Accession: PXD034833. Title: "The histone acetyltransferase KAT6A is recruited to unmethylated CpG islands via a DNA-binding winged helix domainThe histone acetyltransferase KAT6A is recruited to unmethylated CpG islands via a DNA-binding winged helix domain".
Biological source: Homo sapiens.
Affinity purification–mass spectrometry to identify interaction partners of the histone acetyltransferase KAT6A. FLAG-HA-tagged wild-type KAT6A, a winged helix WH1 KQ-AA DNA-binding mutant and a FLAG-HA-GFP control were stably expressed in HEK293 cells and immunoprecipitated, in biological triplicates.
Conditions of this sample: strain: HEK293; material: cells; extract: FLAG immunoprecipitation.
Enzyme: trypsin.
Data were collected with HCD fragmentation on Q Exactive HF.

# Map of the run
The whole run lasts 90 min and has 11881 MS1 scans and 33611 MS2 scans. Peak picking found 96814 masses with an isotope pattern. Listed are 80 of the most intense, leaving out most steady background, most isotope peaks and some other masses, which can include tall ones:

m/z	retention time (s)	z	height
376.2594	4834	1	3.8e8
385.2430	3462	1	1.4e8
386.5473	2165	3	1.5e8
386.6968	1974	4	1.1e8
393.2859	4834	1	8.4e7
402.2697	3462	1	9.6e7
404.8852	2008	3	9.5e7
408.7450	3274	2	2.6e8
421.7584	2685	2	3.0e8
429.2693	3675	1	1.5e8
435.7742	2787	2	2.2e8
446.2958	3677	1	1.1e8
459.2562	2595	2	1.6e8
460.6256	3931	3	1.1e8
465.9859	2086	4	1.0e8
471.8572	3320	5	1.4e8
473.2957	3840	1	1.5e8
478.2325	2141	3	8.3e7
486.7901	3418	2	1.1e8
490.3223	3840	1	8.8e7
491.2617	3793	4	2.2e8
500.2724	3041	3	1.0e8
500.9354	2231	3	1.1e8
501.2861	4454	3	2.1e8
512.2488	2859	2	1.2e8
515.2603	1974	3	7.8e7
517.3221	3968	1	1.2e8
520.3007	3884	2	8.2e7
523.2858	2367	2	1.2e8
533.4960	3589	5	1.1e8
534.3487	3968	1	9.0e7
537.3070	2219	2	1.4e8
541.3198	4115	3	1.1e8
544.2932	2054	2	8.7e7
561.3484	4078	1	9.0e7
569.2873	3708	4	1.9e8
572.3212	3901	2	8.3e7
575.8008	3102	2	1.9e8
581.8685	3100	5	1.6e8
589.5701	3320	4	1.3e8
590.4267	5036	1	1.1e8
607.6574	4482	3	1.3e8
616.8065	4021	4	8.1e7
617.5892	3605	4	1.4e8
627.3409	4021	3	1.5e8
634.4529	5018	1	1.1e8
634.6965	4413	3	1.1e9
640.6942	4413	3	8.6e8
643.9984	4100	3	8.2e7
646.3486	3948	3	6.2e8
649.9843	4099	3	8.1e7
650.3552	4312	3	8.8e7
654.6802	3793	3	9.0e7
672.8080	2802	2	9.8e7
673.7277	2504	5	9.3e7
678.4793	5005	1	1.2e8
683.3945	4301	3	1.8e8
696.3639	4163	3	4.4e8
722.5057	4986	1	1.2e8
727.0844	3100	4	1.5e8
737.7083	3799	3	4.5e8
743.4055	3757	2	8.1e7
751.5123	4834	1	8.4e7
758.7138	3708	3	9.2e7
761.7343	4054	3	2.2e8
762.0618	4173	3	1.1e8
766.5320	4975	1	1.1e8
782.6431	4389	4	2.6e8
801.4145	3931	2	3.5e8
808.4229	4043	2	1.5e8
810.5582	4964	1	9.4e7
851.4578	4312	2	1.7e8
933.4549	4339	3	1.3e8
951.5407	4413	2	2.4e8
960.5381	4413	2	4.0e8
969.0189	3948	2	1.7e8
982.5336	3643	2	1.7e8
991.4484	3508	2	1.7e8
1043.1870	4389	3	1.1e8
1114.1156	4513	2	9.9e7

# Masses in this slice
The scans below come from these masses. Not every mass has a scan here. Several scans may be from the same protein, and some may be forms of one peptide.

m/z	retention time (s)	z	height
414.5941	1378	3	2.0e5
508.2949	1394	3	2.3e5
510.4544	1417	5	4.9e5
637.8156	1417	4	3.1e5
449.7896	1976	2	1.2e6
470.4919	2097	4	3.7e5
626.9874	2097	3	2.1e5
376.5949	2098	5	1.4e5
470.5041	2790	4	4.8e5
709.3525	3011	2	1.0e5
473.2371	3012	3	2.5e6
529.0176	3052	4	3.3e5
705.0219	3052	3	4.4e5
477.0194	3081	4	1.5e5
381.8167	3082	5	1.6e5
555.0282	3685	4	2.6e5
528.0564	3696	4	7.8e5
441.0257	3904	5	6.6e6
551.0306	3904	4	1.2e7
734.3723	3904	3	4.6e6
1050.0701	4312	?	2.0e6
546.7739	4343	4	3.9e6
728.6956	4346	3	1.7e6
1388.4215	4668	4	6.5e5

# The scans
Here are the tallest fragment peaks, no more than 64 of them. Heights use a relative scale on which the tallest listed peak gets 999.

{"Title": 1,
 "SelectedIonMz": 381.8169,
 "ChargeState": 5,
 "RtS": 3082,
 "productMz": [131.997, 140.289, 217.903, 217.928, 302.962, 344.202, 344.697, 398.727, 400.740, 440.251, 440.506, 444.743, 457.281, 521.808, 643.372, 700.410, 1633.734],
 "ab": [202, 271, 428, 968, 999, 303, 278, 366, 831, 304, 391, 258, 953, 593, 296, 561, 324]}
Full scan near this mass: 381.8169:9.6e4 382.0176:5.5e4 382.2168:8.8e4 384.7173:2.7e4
Ranked matches:
#1 FGSSKIDKELINRIER [probable]
What each peak is: 344.202 y5++, 400.740 y6++, 457.281 y7++, 521.808 y8++, 643.372 y10++

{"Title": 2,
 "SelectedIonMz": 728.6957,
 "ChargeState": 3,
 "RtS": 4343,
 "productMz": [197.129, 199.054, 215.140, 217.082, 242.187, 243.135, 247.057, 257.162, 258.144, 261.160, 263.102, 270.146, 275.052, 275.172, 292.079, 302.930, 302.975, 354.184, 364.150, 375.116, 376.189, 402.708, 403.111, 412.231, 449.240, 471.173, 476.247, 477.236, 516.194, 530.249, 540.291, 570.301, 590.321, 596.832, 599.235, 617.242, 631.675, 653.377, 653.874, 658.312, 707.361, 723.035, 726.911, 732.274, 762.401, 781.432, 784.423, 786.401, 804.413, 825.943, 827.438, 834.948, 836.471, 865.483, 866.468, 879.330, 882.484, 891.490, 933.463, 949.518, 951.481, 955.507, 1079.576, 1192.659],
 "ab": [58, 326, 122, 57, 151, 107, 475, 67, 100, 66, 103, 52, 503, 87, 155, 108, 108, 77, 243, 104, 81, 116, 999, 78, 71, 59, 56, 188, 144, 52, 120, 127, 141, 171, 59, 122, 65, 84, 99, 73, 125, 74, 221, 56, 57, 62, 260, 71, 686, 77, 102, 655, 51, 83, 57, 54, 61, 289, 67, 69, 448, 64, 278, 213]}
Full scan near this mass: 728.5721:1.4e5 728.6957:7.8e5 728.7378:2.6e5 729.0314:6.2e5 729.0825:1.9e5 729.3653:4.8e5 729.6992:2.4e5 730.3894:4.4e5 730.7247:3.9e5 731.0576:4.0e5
Ranked matches:
#1 C(+39.99)MQLTDFILKFPHSAHQK [likely]
What each peak is: 197.129 LT-H2O internal, 215.140 LT internal, 217.082 TD internal, 242.187 LK internal, 247.057 a2, 257.162 y2-H2O, 258.144 y2-NH3, 261.160 FI internal, 263.102 DF internal, 275.052 b2, 275.172 y2, 354.184 y6++, 364.150 TDF internal, 375.116 a3, 376.189 DFI internal, 402.708 y7++, 403.111 b3, 412.231 y3, 476.247 y8++, 477.236 LTDF internal, 516.194 b4, 530.249 PHSAH internal, 540.291 y9++, 570.301 y5, 596.832 y10++, 599.235 b5-H2O, 617.242 b5, 653.377 y11++, 653.874 y11++ iso1, 658.312 PHSAHQ internal, 707.361 y6, 726.911 y12++, 732.274 b6, 784.423 y13++, 786.401 y7-H2O, 804.413 y7, 825.943 y14-H2O++, 834.948 y14++, 879.330 b7, 882.484 y15-H2O++, 891.490 y15++, 933.463 y8-H2O, 951.481 y8, 1079.576 y9, 1192.659 y10

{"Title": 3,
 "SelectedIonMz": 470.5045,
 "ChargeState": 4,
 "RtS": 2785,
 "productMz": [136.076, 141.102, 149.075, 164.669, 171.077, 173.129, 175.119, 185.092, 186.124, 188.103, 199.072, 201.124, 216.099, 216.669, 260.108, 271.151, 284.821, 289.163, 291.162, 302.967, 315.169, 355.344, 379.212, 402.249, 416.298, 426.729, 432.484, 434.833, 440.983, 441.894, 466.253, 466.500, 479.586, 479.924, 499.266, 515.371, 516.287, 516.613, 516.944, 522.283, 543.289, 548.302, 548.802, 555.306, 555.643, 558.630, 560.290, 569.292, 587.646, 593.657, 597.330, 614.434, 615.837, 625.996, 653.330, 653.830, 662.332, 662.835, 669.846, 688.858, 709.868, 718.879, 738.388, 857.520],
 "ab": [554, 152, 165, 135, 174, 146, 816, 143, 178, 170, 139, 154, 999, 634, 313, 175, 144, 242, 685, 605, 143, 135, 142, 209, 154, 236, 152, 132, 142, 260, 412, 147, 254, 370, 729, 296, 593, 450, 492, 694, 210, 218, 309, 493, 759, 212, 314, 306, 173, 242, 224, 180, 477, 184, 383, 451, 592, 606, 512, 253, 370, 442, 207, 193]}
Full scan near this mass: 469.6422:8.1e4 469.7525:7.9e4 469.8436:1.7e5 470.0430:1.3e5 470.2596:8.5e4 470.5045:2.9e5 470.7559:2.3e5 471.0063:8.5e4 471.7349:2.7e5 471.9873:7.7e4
Ranked matches:
#1 TNVKLWGIDRDSYRR [confident]
What each peak is: 136.076 imm Y, 175.119 y1, 188.103 a2, 199.072 b2-NH3, 216.099 b2, 284.821 y6+++, 291.162 y4++, 315.169 b3, 426.729 y6++, 441.894 y10+++, 466.253 prec-NH3++++, 466.500 prec-NH3++++ iso1, 479.586 y11+++, 479.924 y11+++ iso1, 522.283 y12+++, 555.306 y13+++, 555.643 y13+++ iso1, 560.290 y9-H2O++, 569.292 y9++, 653.330 y10-H2O++, 653.830 y10-NH3++, 662.332 y10++, 662.835 y10++ iso1, 709.868 y11-H2O++, 718.879 y11++

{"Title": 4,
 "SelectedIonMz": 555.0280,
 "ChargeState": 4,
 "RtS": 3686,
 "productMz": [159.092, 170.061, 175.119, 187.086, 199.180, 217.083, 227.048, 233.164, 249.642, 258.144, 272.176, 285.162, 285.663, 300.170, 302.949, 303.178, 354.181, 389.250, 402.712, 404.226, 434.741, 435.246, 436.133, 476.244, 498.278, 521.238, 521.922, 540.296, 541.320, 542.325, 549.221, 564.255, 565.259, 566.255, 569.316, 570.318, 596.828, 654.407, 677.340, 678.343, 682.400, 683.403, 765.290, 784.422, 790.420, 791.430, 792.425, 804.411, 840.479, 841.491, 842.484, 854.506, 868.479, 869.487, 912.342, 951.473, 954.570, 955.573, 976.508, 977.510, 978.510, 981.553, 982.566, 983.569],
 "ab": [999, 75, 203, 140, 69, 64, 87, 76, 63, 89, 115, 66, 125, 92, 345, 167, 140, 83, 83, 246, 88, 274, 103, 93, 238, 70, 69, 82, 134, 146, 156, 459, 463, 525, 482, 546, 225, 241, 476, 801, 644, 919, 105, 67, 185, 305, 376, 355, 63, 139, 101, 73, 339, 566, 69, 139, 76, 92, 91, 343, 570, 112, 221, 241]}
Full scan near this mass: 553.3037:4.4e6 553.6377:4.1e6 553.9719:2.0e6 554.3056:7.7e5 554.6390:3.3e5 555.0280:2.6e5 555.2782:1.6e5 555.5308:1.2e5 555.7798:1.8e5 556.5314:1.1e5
Ranked matches:
#1 C(+57.02)M(+15.99)QLTDFILKFPHSAHQK [probable]
What each peak is: 258.144 y2-NH3, 354.181 y6++, 402.712 y7++, 436.133 b3, 476.244 y8++, 540.296 y9++, 549.221 b4, 596.828 y10++, 765.290 b6, 784.422 y13++, 804.411 y7, 912.342 b7, 951.473 y8

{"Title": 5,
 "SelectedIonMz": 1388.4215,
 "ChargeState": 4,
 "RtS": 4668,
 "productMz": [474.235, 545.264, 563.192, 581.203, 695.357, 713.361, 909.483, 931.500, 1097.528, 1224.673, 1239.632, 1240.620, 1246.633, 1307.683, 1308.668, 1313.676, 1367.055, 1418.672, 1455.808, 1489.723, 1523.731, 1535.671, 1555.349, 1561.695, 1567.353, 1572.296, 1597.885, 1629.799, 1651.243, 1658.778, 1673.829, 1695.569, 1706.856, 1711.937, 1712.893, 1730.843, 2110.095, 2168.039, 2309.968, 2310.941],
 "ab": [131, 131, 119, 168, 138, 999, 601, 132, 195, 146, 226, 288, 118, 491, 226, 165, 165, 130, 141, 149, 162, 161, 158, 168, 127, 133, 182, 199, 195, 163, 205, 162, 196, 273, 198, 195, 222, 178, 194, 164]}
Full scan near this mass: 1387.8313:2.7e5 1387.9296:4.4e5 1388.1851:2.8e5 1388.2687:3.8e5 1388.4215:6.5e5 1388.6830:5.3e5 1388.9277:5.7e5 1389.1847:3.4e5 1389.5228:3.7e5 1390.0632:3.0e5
Ranked matches: no peptide assigned

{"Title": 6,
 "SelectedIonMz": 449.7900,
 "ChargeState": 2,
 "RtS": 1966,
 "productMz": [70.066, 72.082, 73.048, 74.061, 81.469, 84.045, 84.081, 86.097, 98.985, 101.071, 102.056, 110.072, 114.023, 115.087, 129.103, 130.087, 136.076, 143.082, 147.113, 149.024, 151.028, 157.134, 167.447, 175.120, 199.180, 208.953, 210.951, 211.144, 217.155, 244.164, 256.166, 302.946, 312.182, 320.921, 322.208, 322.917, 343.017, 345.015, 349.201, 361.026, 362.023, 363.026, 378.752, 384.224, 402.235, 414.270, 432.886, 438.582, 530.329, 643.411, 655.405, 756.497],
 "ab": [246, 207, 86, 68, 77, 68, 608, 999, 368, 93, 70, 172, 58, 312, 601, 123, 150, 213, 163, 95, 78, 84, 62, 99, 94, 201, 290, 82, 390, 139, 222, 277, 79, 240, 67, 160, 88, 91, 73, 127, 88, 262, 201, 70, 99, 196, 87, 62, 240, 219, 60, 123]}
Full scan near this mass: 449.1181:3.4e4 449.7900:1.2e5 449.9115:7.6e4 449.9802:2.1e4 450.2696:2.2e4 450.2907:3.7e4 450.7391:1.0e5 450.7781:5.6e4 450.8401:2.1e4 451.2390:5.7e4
Ranked matches:
#1 AALLKASPK [confident]
What each peak is: 70.066 imm P, 84.081 imm K-NH3, 86.097 imm L/I, 115.087 a2, 129.103 y1-H2O, 130.087 y1-NH3, 143.082 b2, 147.113 y1, 244.164 y2, 256.166 b3, 322.208 y6++, 378.752 y7++, 384.224 y4-H2O, 402.235 y4, 414.270 y8++, 530.329 y5, 643.411 y6, 655.405 b7, 756.497 y7

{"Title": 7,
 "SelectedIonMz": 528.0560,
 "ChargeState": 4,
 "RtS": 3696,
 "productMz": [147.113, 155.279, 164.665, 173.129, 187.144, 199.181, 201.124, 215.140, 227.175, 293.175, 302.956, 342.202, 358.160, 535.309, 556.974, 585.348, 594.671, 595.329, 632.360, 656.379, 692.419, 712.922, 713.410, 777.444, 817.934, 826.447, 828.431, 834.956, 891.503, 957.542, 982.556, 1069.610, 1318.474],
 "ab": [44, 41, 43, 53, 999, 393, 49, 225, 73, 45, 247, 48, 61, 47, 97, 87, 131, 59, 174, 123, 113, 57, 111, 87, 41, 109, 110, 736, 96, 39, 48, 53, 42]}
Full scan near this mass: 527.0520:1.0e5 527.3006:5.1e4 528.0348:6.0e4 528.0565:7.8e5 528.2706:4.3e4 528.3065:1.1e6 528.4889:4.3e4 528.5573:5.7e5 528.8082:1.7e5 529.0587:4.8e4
Ranked matches:
#1 TLLIDELNKLKNEGPQRK [confident]
What each peak is: 147.113 y1, 187.144 a2, 199.181 LL-CO internal, 215.140 b2, 227.175 LL internal, 293.175 y5++, 342.202 LID internal, 358.160 IDE internal, 535.309 y9++, 556.974 y14+++, 585.348 y5, 594.671 y15+++, 632.360 y16+++, 656.379 y11++, 712.922 y12++, 777.444 y13++, 826.447 y14-NH3++, 828.431 y7, 834.956 y14++, 891.503 y15++, 1069.610 y9

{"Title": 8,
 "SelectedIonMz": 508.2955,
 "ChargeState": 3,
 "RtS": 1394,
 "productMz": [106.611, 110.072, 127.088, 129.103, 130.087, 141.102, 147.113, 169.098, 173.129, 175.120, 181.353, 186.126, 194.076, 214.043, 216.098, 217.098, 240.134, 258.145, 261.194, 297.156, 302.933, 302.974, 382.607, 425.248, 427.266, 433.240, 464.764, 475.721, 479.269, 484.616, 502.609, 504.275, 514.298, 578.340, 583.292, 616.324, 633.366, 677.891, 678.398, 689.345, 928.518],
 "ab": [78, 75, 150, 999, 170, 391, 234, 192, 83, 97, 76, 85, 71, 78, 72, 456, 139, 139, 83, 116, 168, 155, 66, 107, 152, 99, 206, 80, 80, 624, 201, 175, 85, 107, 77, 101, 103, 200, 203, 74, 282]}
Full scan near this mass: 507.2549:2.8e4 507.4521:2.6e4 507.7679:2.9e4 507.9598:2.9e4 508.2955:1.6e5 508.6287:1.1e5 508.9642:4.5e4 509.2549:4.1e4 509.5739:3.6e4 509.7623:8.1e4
Ranked matches:
#1 APAQKVPAQKATGQK [confident]
What each peak is: 129.103 y1-H2O, 130.087 y1-NH3, 141.102 a2, 147.113 y1, 169.098 b2, 240.134 b3, 258.145 y2-NH3, 297.156 PAQ internal, 425.248 PAQK internal, 427.266 AQKV internal, 433.240 y4, 464.764 y9++, 479.269 b5-NH3, 484.616 y14+++, 504.275 y5, 514.298 y10++, 578.340 y11++, 633.366 y12-H2O++, 677.891 y13++, 678.398 y13++ iso1, 928.518 y9

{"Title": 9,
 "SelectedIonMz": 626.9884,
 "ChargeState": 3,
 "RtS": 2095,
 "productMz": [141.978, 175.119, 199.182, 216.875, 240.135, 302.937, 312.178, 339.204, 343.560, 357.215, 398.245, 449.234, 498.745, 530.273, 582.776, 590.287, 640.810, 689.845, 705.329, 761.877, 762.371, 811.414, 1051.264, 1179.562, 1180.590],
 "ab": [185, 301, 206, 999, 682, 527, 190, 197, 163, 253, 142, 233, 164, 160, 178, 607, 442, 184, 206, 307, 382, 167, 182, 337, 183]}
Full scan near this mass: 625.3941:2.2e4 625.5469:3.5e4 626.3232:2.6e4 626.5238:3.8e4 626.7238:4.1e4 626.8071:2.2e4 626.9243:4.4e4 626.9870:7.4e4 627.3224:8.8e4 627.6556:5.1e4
Ranked matches:
#1 EKVIETPENDFKHHR [confident]
What each peak is: 175.119 y1, 240.135 b2-H2O, 312.178 y2, 339.204 b3-H2O, 357.215 b3, 449.234 y3, 590.287 y9++, 640.810 y10++, 705.329 y11++, 761.877 y12++, 811.414 y13++, 1179.562 y9

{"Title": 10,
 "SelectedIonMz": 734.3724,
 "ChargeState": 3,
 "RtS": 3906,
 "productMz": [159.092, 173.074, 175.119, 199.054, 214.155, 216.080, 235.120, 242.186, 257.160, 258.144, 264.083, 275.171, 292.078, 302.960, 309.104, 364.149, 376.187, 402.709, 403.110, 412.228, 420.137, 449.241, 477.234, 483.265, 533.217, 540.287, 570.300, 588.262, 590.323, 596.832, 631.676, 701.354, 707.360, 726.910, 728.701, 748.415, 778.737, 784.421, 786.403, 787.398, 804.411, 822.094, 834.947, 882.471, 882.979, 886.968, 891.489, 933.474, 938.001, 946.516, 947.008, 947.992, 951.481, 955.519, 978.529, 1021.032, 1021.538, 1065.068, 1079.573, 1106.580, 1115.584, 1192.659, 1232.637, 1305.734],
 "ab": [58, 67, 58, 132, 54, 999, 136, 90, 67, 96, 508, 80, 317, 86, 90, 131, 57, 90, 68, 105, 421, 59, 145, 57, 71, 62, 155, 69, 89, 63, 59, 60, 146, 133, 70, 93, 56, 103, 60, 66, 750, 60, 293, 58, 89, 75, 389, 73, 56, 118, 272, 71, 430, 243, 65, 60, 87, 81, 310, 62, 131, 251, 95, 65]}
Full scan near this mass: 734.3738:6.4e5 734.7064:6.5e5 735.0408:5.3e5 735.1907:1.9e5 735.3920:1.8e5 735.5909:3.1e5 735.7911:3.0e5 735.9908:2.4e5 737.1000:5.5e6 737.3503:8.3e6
Against scan 4, this peptide measures about 15.99 Da lighter. Shared peaks include scan 4's y7, y7++, y8, y9++, y10++ and y13++. Moved by the same mass: that scan's b3 to 420.137.
Ranked matches:
#1 C(+57.02)MQLTDFILKFPHSAHQK [confident]
What each peak is: 235.120 PH internal, 242.186 LK internal, 257.160 y2-H2O, 258.144 y2-NH3, 264.083 a2, 275.171 y2, 292.078 b2, 364.149 TDF internal, 376.187 DFI internal, 402.709 y7++, 403.110 b3-NH3, 412.228 y3, 420.137 b3, 477.234 LTDF internal, 483.265 y4, 533.217 b4, 540.287 y9++, 570.300 y5, 596.832 y10++, 707.360 y6, 726.910 y12++, 728.701 prec-NH3+++, 784.421 y13++, 786.403 y7-H2O, 804.411 y7, 834.947 y14++, 882.979 y15-NH3++, 891.489 y15++, 933.474 y8-H2O, 946.516 y16-H2O++, 947.008 y16-NH3++, 951.481 y8, 955.519 y16++, 1021.032 y17++, 1021.538 y17++ iso1, 1079.573 y9, 1192.659 y10, 1305.734 y11

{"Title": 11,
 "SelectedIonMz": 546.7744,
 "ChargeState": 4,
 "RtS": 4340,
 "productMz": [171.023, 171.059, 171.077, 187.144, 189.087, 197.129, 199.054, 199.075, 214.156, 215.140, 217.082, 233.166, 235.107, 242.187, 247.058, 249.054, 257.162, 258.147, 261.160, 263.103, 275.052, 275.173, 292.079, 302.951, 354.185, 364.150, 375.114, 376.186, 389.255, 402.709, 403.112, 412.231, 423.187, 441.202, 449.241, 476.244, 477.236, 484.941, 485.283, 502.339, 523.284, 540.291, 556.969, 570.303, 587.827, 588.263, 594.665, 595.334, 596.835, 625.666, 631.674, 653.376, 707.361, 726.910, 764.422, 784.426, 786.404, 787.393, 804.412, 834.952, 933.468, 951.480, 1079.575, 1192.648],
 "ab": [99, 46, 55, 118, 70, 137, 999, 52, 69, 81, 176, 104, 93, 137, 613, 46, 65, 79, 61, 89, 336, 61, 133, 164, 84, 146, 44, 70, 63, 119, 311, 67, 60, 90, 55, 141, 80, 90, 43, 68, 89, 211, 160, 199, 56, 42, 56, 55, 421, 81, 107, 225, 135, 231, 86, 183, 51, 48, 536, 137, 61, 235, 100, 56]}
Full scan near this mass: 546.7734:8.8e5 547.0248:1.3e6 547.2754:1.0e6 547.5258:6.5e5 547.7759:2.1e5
Against scan 10, this peptide measures about 17.03 Da lighter. Recurring here: that scan's y8, y9, y9++, y10, y10++, y12++, y13++ and y14++. Moved by the same mass: scan 10's b2 to 275.052, b3 to 403.112.
Ranked matches:
#1 C(+39.99)MQLTDFILKFPHSAHQK [likely]
What each peak is: 187.144 LT-CO internal, 189.087 TD-CO internal, 197.129 LT-H2O internal, 215.140 LT internal, 217.082 TD internal, 233.166 FI-CO internal, 235.107 DF-CO internal, 242.187 LK internal, 247.058 a2, 257.162 y2-H2O, 258.147 y2-NH3, 261.160 FI internal, 263.103 DF internal, 275.052 b2, 275.173 y2, 354.185 y6++, 364.150 TDF internal, 375.114 a3, 376.186 DFI internal, 389.255 LKF internal, 402.709 y7++, 403.112 b3, 412.231 y3, 476.244 y8++, 477.236 LTDF internal, 484.941 y12+++, 502.339 FILK internal, 523.284 y13+++, 540.291 y9++, 556.969 y14+++, 570.303 y5, 587.827 y10-H2O++, 594.665 y15+++, 596.835 y10++, 653.376 y11++, 707.361 y6, 726.910 y12++, 784.426 y13++, 786.404 y7-H2O, 787.393 y7-NH3, 804.412 y7, 834.952 y14++, 933.468 y8-H2O, 951.480 y8, 1079.575 y9, 1192.648 y10

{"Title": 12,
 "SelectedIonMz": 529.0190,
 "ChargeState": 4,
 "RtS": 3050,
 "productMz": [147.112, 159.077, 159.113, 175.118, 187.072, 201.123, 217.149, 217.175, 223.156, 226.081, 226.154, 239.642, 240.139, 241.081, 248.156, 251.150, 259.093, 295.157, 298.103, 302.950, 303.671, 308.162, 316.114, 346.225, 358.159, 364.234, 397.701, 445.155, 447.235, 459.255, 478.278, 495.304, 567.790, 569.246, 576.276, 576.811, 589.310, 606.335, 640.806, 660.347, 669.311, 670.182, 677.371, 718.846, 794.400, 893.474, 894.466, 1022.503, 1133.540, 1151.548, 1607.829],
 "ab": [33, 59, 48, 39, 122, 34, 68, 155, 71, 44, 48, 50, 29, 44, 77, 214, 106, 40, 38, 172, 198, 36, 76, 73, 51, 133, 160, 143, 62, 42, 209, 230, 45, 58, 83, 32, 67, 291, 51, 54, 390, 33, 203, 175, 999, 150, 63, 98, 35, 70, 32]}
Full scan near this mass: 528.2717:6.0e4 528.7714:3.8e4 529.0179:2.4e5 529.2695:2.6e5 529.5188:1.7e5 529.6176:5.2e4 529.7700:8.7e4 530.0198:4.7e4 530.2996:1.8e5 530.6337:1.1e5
Ranked matches:
#1 HLLNQAVGEEEVPKC(+57.02)SFR [confident]
What each peak is: 159.077 GE-CO internal, 175.118 y1, 187.072 GE internal, 223.156 a2, 226.154 PK internal, 239.642 b4++, 241.081 EE-H2O internal, 251.150 b2, 259.093 EE internal, 295.157 b5-NH3++, 298.103 GEE-H2O internal, 303.671 b5++, 316.114 GEE internal, 346.225 b3-H2O, 358.159 EEV internal, 364.234 b3, 397.701 y6++, 445.155 GEEE internal, 447.235 y7++, 478.278 b4, 569.246 y4, 576.276 y9++, 589.310 b5-NH3, 606.335 b5, 640.806 y10++, 660.347 b6-NH3, 669.311 y11++, 677.371 b6, 718.846 y12++, 794.400 y6, 893.474 y7, 1022.503 y8, 1133.540 y9-H2O, 1151.548 y9

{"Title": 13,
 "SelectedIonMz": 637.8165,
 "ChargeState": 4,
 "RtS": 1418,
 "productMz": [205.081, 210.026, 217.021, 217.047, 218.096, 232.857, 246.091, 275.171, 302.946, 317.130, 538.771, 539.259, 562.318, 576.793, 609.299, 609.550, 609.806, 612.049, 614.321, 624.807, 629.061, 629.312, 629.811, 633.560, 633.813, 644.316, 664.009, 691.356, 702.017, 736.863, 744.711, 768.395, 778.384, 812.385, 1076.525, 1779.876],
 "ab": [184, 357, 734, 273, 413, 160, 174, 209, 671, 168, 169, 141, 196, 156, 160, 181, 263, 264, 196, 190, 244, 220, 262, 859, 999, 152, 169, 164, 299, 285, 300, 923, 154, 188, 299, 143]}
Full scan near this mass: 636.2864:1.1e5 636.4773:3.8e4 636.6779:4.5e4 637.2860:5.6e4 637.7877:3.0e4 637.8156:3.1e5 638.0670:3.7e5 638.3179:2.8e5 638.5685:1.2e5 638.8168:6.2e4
Ranked matches:
#1 NMAKDKERNQEKPSNSESSLGAK [probable]
What each peak is: 218.096 a2, 246.091 b2, 275.171 y3, 317.130 b3, 538.771 y11++, 562.318 y6, 633.560 prec-NH3++++, 633.813 prec-NH3++++ iso1, 691.356 y7, 702.017 y19+++, 736.863 b12++, 744.711 y20+++, 768.395 y21+++, 778.384 y8, 1076.525 y11

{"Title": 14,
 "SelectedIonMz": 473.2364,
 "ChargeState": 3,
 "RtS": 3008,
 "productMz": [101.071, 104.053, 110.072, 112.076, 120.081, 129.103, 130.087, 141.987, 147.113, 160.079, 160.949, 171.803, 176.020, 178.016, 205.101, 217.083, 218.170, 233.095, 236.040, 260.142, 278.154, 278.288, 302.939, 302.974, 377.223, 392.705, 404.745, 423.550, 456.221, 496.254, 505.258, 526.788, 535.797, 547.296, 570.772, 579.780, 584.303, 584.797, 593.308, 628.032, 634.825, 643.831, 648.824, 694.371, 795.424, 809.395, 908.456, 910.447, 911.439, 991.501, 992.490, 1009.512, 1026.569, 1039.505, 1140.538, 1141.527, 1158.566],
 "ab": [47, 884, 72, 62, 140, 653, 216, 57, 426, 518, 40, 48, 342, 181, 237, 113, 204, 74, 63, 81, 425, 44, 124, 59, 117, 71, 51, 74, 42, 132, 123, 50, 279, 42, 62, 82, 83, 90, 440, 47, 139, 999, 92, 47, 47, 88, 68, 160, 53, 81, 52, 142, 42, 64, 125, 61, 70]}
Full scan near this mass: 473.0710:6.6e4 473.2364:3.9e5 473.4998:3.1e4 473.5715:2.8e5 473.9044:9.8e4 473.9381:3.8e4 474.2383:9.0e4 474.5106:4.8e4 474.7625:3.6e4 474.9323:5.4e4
Ranked matches:
#1 MTDFDRFKVMK [confident]
What each peak is: 104.053 imm M, 120.081 imm F, 129.103 y1-H2O, 130.087 y1-NH3, 147.113 y1, 205.101 a2, 217.083 TD internal, 233.095 b2, 260.142 y2-H2O, 278.154 y2, 377.223 y3, 404.745 y6++, 526.788 y8-H2O++, 535.797 y8++, 547.296 DRFK internal, 570.772 b9++, 584.303 y9-H2O++, 584.797 y9-NH3++, 593.308 y9++, 634.825 y10-H2O++, 643.831 y10++, 1140.538 b9

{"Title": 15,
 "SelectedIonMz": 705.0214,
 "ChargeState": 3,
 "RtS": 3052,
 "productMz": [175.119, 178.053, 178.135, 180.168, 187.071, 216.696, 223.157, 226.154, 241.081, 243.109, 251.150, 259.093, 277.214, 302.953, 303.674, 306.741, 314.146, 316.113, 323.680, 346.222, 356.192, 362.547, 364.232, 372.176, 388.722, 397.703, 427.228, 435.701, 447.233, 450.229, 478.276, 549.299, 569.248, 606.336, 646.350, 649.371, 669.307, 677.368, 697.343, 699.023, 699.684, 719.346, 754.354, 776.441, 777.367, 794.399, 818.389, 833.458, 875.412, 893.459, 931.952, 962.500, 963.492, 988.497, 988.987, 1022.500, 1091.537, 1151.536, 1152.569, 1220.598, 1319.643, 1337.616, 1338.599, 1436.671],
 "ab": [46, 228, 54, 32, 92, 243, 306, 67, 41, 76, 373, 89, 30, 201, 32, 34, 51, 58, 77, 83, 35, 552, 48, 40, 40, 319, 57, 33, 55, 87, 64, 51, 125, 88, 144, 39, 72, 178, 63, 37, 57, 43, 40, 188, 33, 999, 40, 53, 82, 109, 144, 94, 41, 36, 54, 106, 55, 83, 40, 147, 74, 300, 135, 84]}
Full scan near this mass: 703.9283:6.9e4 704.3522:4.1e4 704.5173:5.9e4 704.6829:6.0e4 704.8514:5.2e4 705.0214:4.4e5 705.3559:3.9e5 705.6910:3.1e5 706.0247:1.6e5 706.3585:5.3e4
Same neutral mass as scan 12, at another charge and at about the same time. Recurring here: that scan's y4, y6, y6++, y7, y7++, y8, y9 and y11++.
Ranked matches:
#1 HLLNQAVGEEEVPKC(+57.02)SFR [confident]
What each peak is: 175.119 y1, 187.071 GE internal, 223.157 a2, 226.154 PK internal, 241.081 EE-H2O internal, 243.109 NQ internal, 251.150 b2, 259.093 EE internal, 303.674 b5++, 314.146 NQA internal, 316.113 GEE internal, 346.222 b3-H2O, 356.192 LNQ internal, 364.232 b3, 388.722 b7++, 397.703 y6++, 427.228 LNQA internal, 447.233 y7++, 478.276 b4, 569.248 y4, 606.336 b5, 649.371 a6, 669.307 y11++, 677.368 b6, 697.343 y5, 699.023 prec-H2O+++, 754.354 y13++, 776.441 b7, 777.367 y6-NH3, 794.399 y6, 818.389 y14++, 833.458 b8, 875.412 y15++, 893.459 y7, 931.952 y16++, 962.500 b9, 988.497 y17++, 1022.500 y8, 1091.537 b10, 1151.536 y9, 1220.598 b11, 1319.643 b12, 1337.616 y11, 1436.671 y12

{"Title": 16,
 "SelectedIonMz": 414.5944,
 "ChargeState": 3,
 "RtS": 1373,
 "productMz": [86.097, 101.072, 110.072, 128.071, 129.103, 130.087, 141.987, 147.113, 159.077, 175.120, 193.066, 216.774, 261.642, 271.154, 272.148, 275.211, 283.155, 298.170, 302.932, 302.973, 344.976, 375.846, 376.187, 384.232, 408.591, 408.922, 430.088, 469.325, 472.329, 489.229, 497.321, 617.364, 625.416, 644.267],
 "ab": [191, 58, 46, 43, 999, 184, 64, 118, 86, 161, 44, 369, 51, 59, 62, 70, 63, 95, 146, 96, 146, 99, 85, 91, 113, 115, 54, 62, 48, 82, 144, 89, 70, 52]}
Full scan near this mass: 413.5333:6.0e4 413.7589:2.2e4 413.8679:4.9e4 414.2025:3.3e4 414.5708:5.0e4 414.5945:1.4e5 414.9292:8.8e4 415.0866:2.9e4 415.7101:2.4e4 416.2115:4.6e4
Ranked matches:
#1 NRIIKNEVKK [confident]
What each peak is: 86.097 imm L/I, 129.103 y1-H2O, 130.087 y1-NH3, 147.113 y1, 271.154 b2, 275.211 y2, 384.232 b3, 408.591 prec-H2O+++, 408.922 prec-NH3+++, 469.325 a4, 497.321 b4, 617.364 y5, 625.416 b5

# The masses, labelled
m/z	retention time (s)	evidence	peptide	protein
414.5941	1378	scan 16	NRIIKNEVKK	RPL14
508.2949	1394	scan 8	APAQKVPAQKATGQK	RPL14
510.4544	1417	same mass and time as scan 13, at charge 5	NMAKDKERNQEKPSNSESSLGAK	NSRP1
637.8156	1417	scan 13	NMAKDKERNQEKPSNSESSLGAK	NSRP1
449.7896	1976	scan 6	AALLKASPK	RPL14
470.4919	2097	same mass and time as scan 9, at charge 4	EKVIETPENDFKHHR	NSRP1
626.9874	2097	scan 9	EKVIETPENDFKHHR	NSRP1
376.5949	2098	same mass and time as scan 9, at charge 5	EKVIETPENDFKHHR	NSRP1
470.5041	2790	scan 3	TNVKLWGIDRDSYRR	PRKAR1A
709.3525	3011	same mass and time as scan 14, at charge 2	MTDFDRFKVMK	RPL14
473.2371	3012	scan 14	MTDFDRFKVMK	RPL14
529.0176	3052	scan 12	HLLNQAVGEEEVPKC(+57.02)SFR	NSRP1
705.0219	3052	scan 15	HLLNQAVGEEEVPKC(+57.02)SFR	NSRP1
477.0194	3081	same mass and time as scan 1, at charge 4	FGSSKIDKELINRIER	WARS1
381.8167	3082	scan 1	FGSSKIDKELINRIER	WARS1
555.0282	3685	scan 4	C(+57.02)M(+15.99)QLTDFILKFPHSAHQK	RPL14
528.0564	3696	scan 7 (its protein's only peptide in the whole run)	TLLIDELNKLKNEGPQRK	ANLN (rests on one peptide)
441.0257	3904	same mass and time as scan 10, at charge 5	C(+57.02)MQLTDFILKFPHSAHQK	RPL14
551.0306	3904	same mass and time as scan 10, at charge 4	C(+57.02)MQLTDFILKFPHSAHQK	RPL14
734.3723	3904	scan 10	C(+57.02)MQLTDFILKFPHSAHQK	RPL14
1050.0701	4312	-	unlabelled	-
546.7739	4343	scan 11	C(+39.99)MQLTDFILKFPHSAHQK (uncertain)	RPL14, if the peptide is right
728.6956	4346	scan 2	C(+39.99)MQLTDFILKFPHSAHQK (uncertain)	RPL14, if the peptide is right
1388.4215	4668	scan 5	unlabelled	-

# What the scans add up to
- Scans 4, 6, 8, 10, 14 and 16: 5 peptides of Large ribosomal subunit protein eL14 (RPL14, P50914). These scans cover residues 54-71, 104-114, 120-129, 133-141 and 173-187 of its 215 residues. Scans 2 and 11 may belong here too.
- Scans 9, 12, 13 and 15: 3 peptides of Nuclear speckle splicing regulatory protein 1 (NSRP1, Q9H0G5). These scans cover residues 186-203, 270-284 and 477-499 of its 558 residues.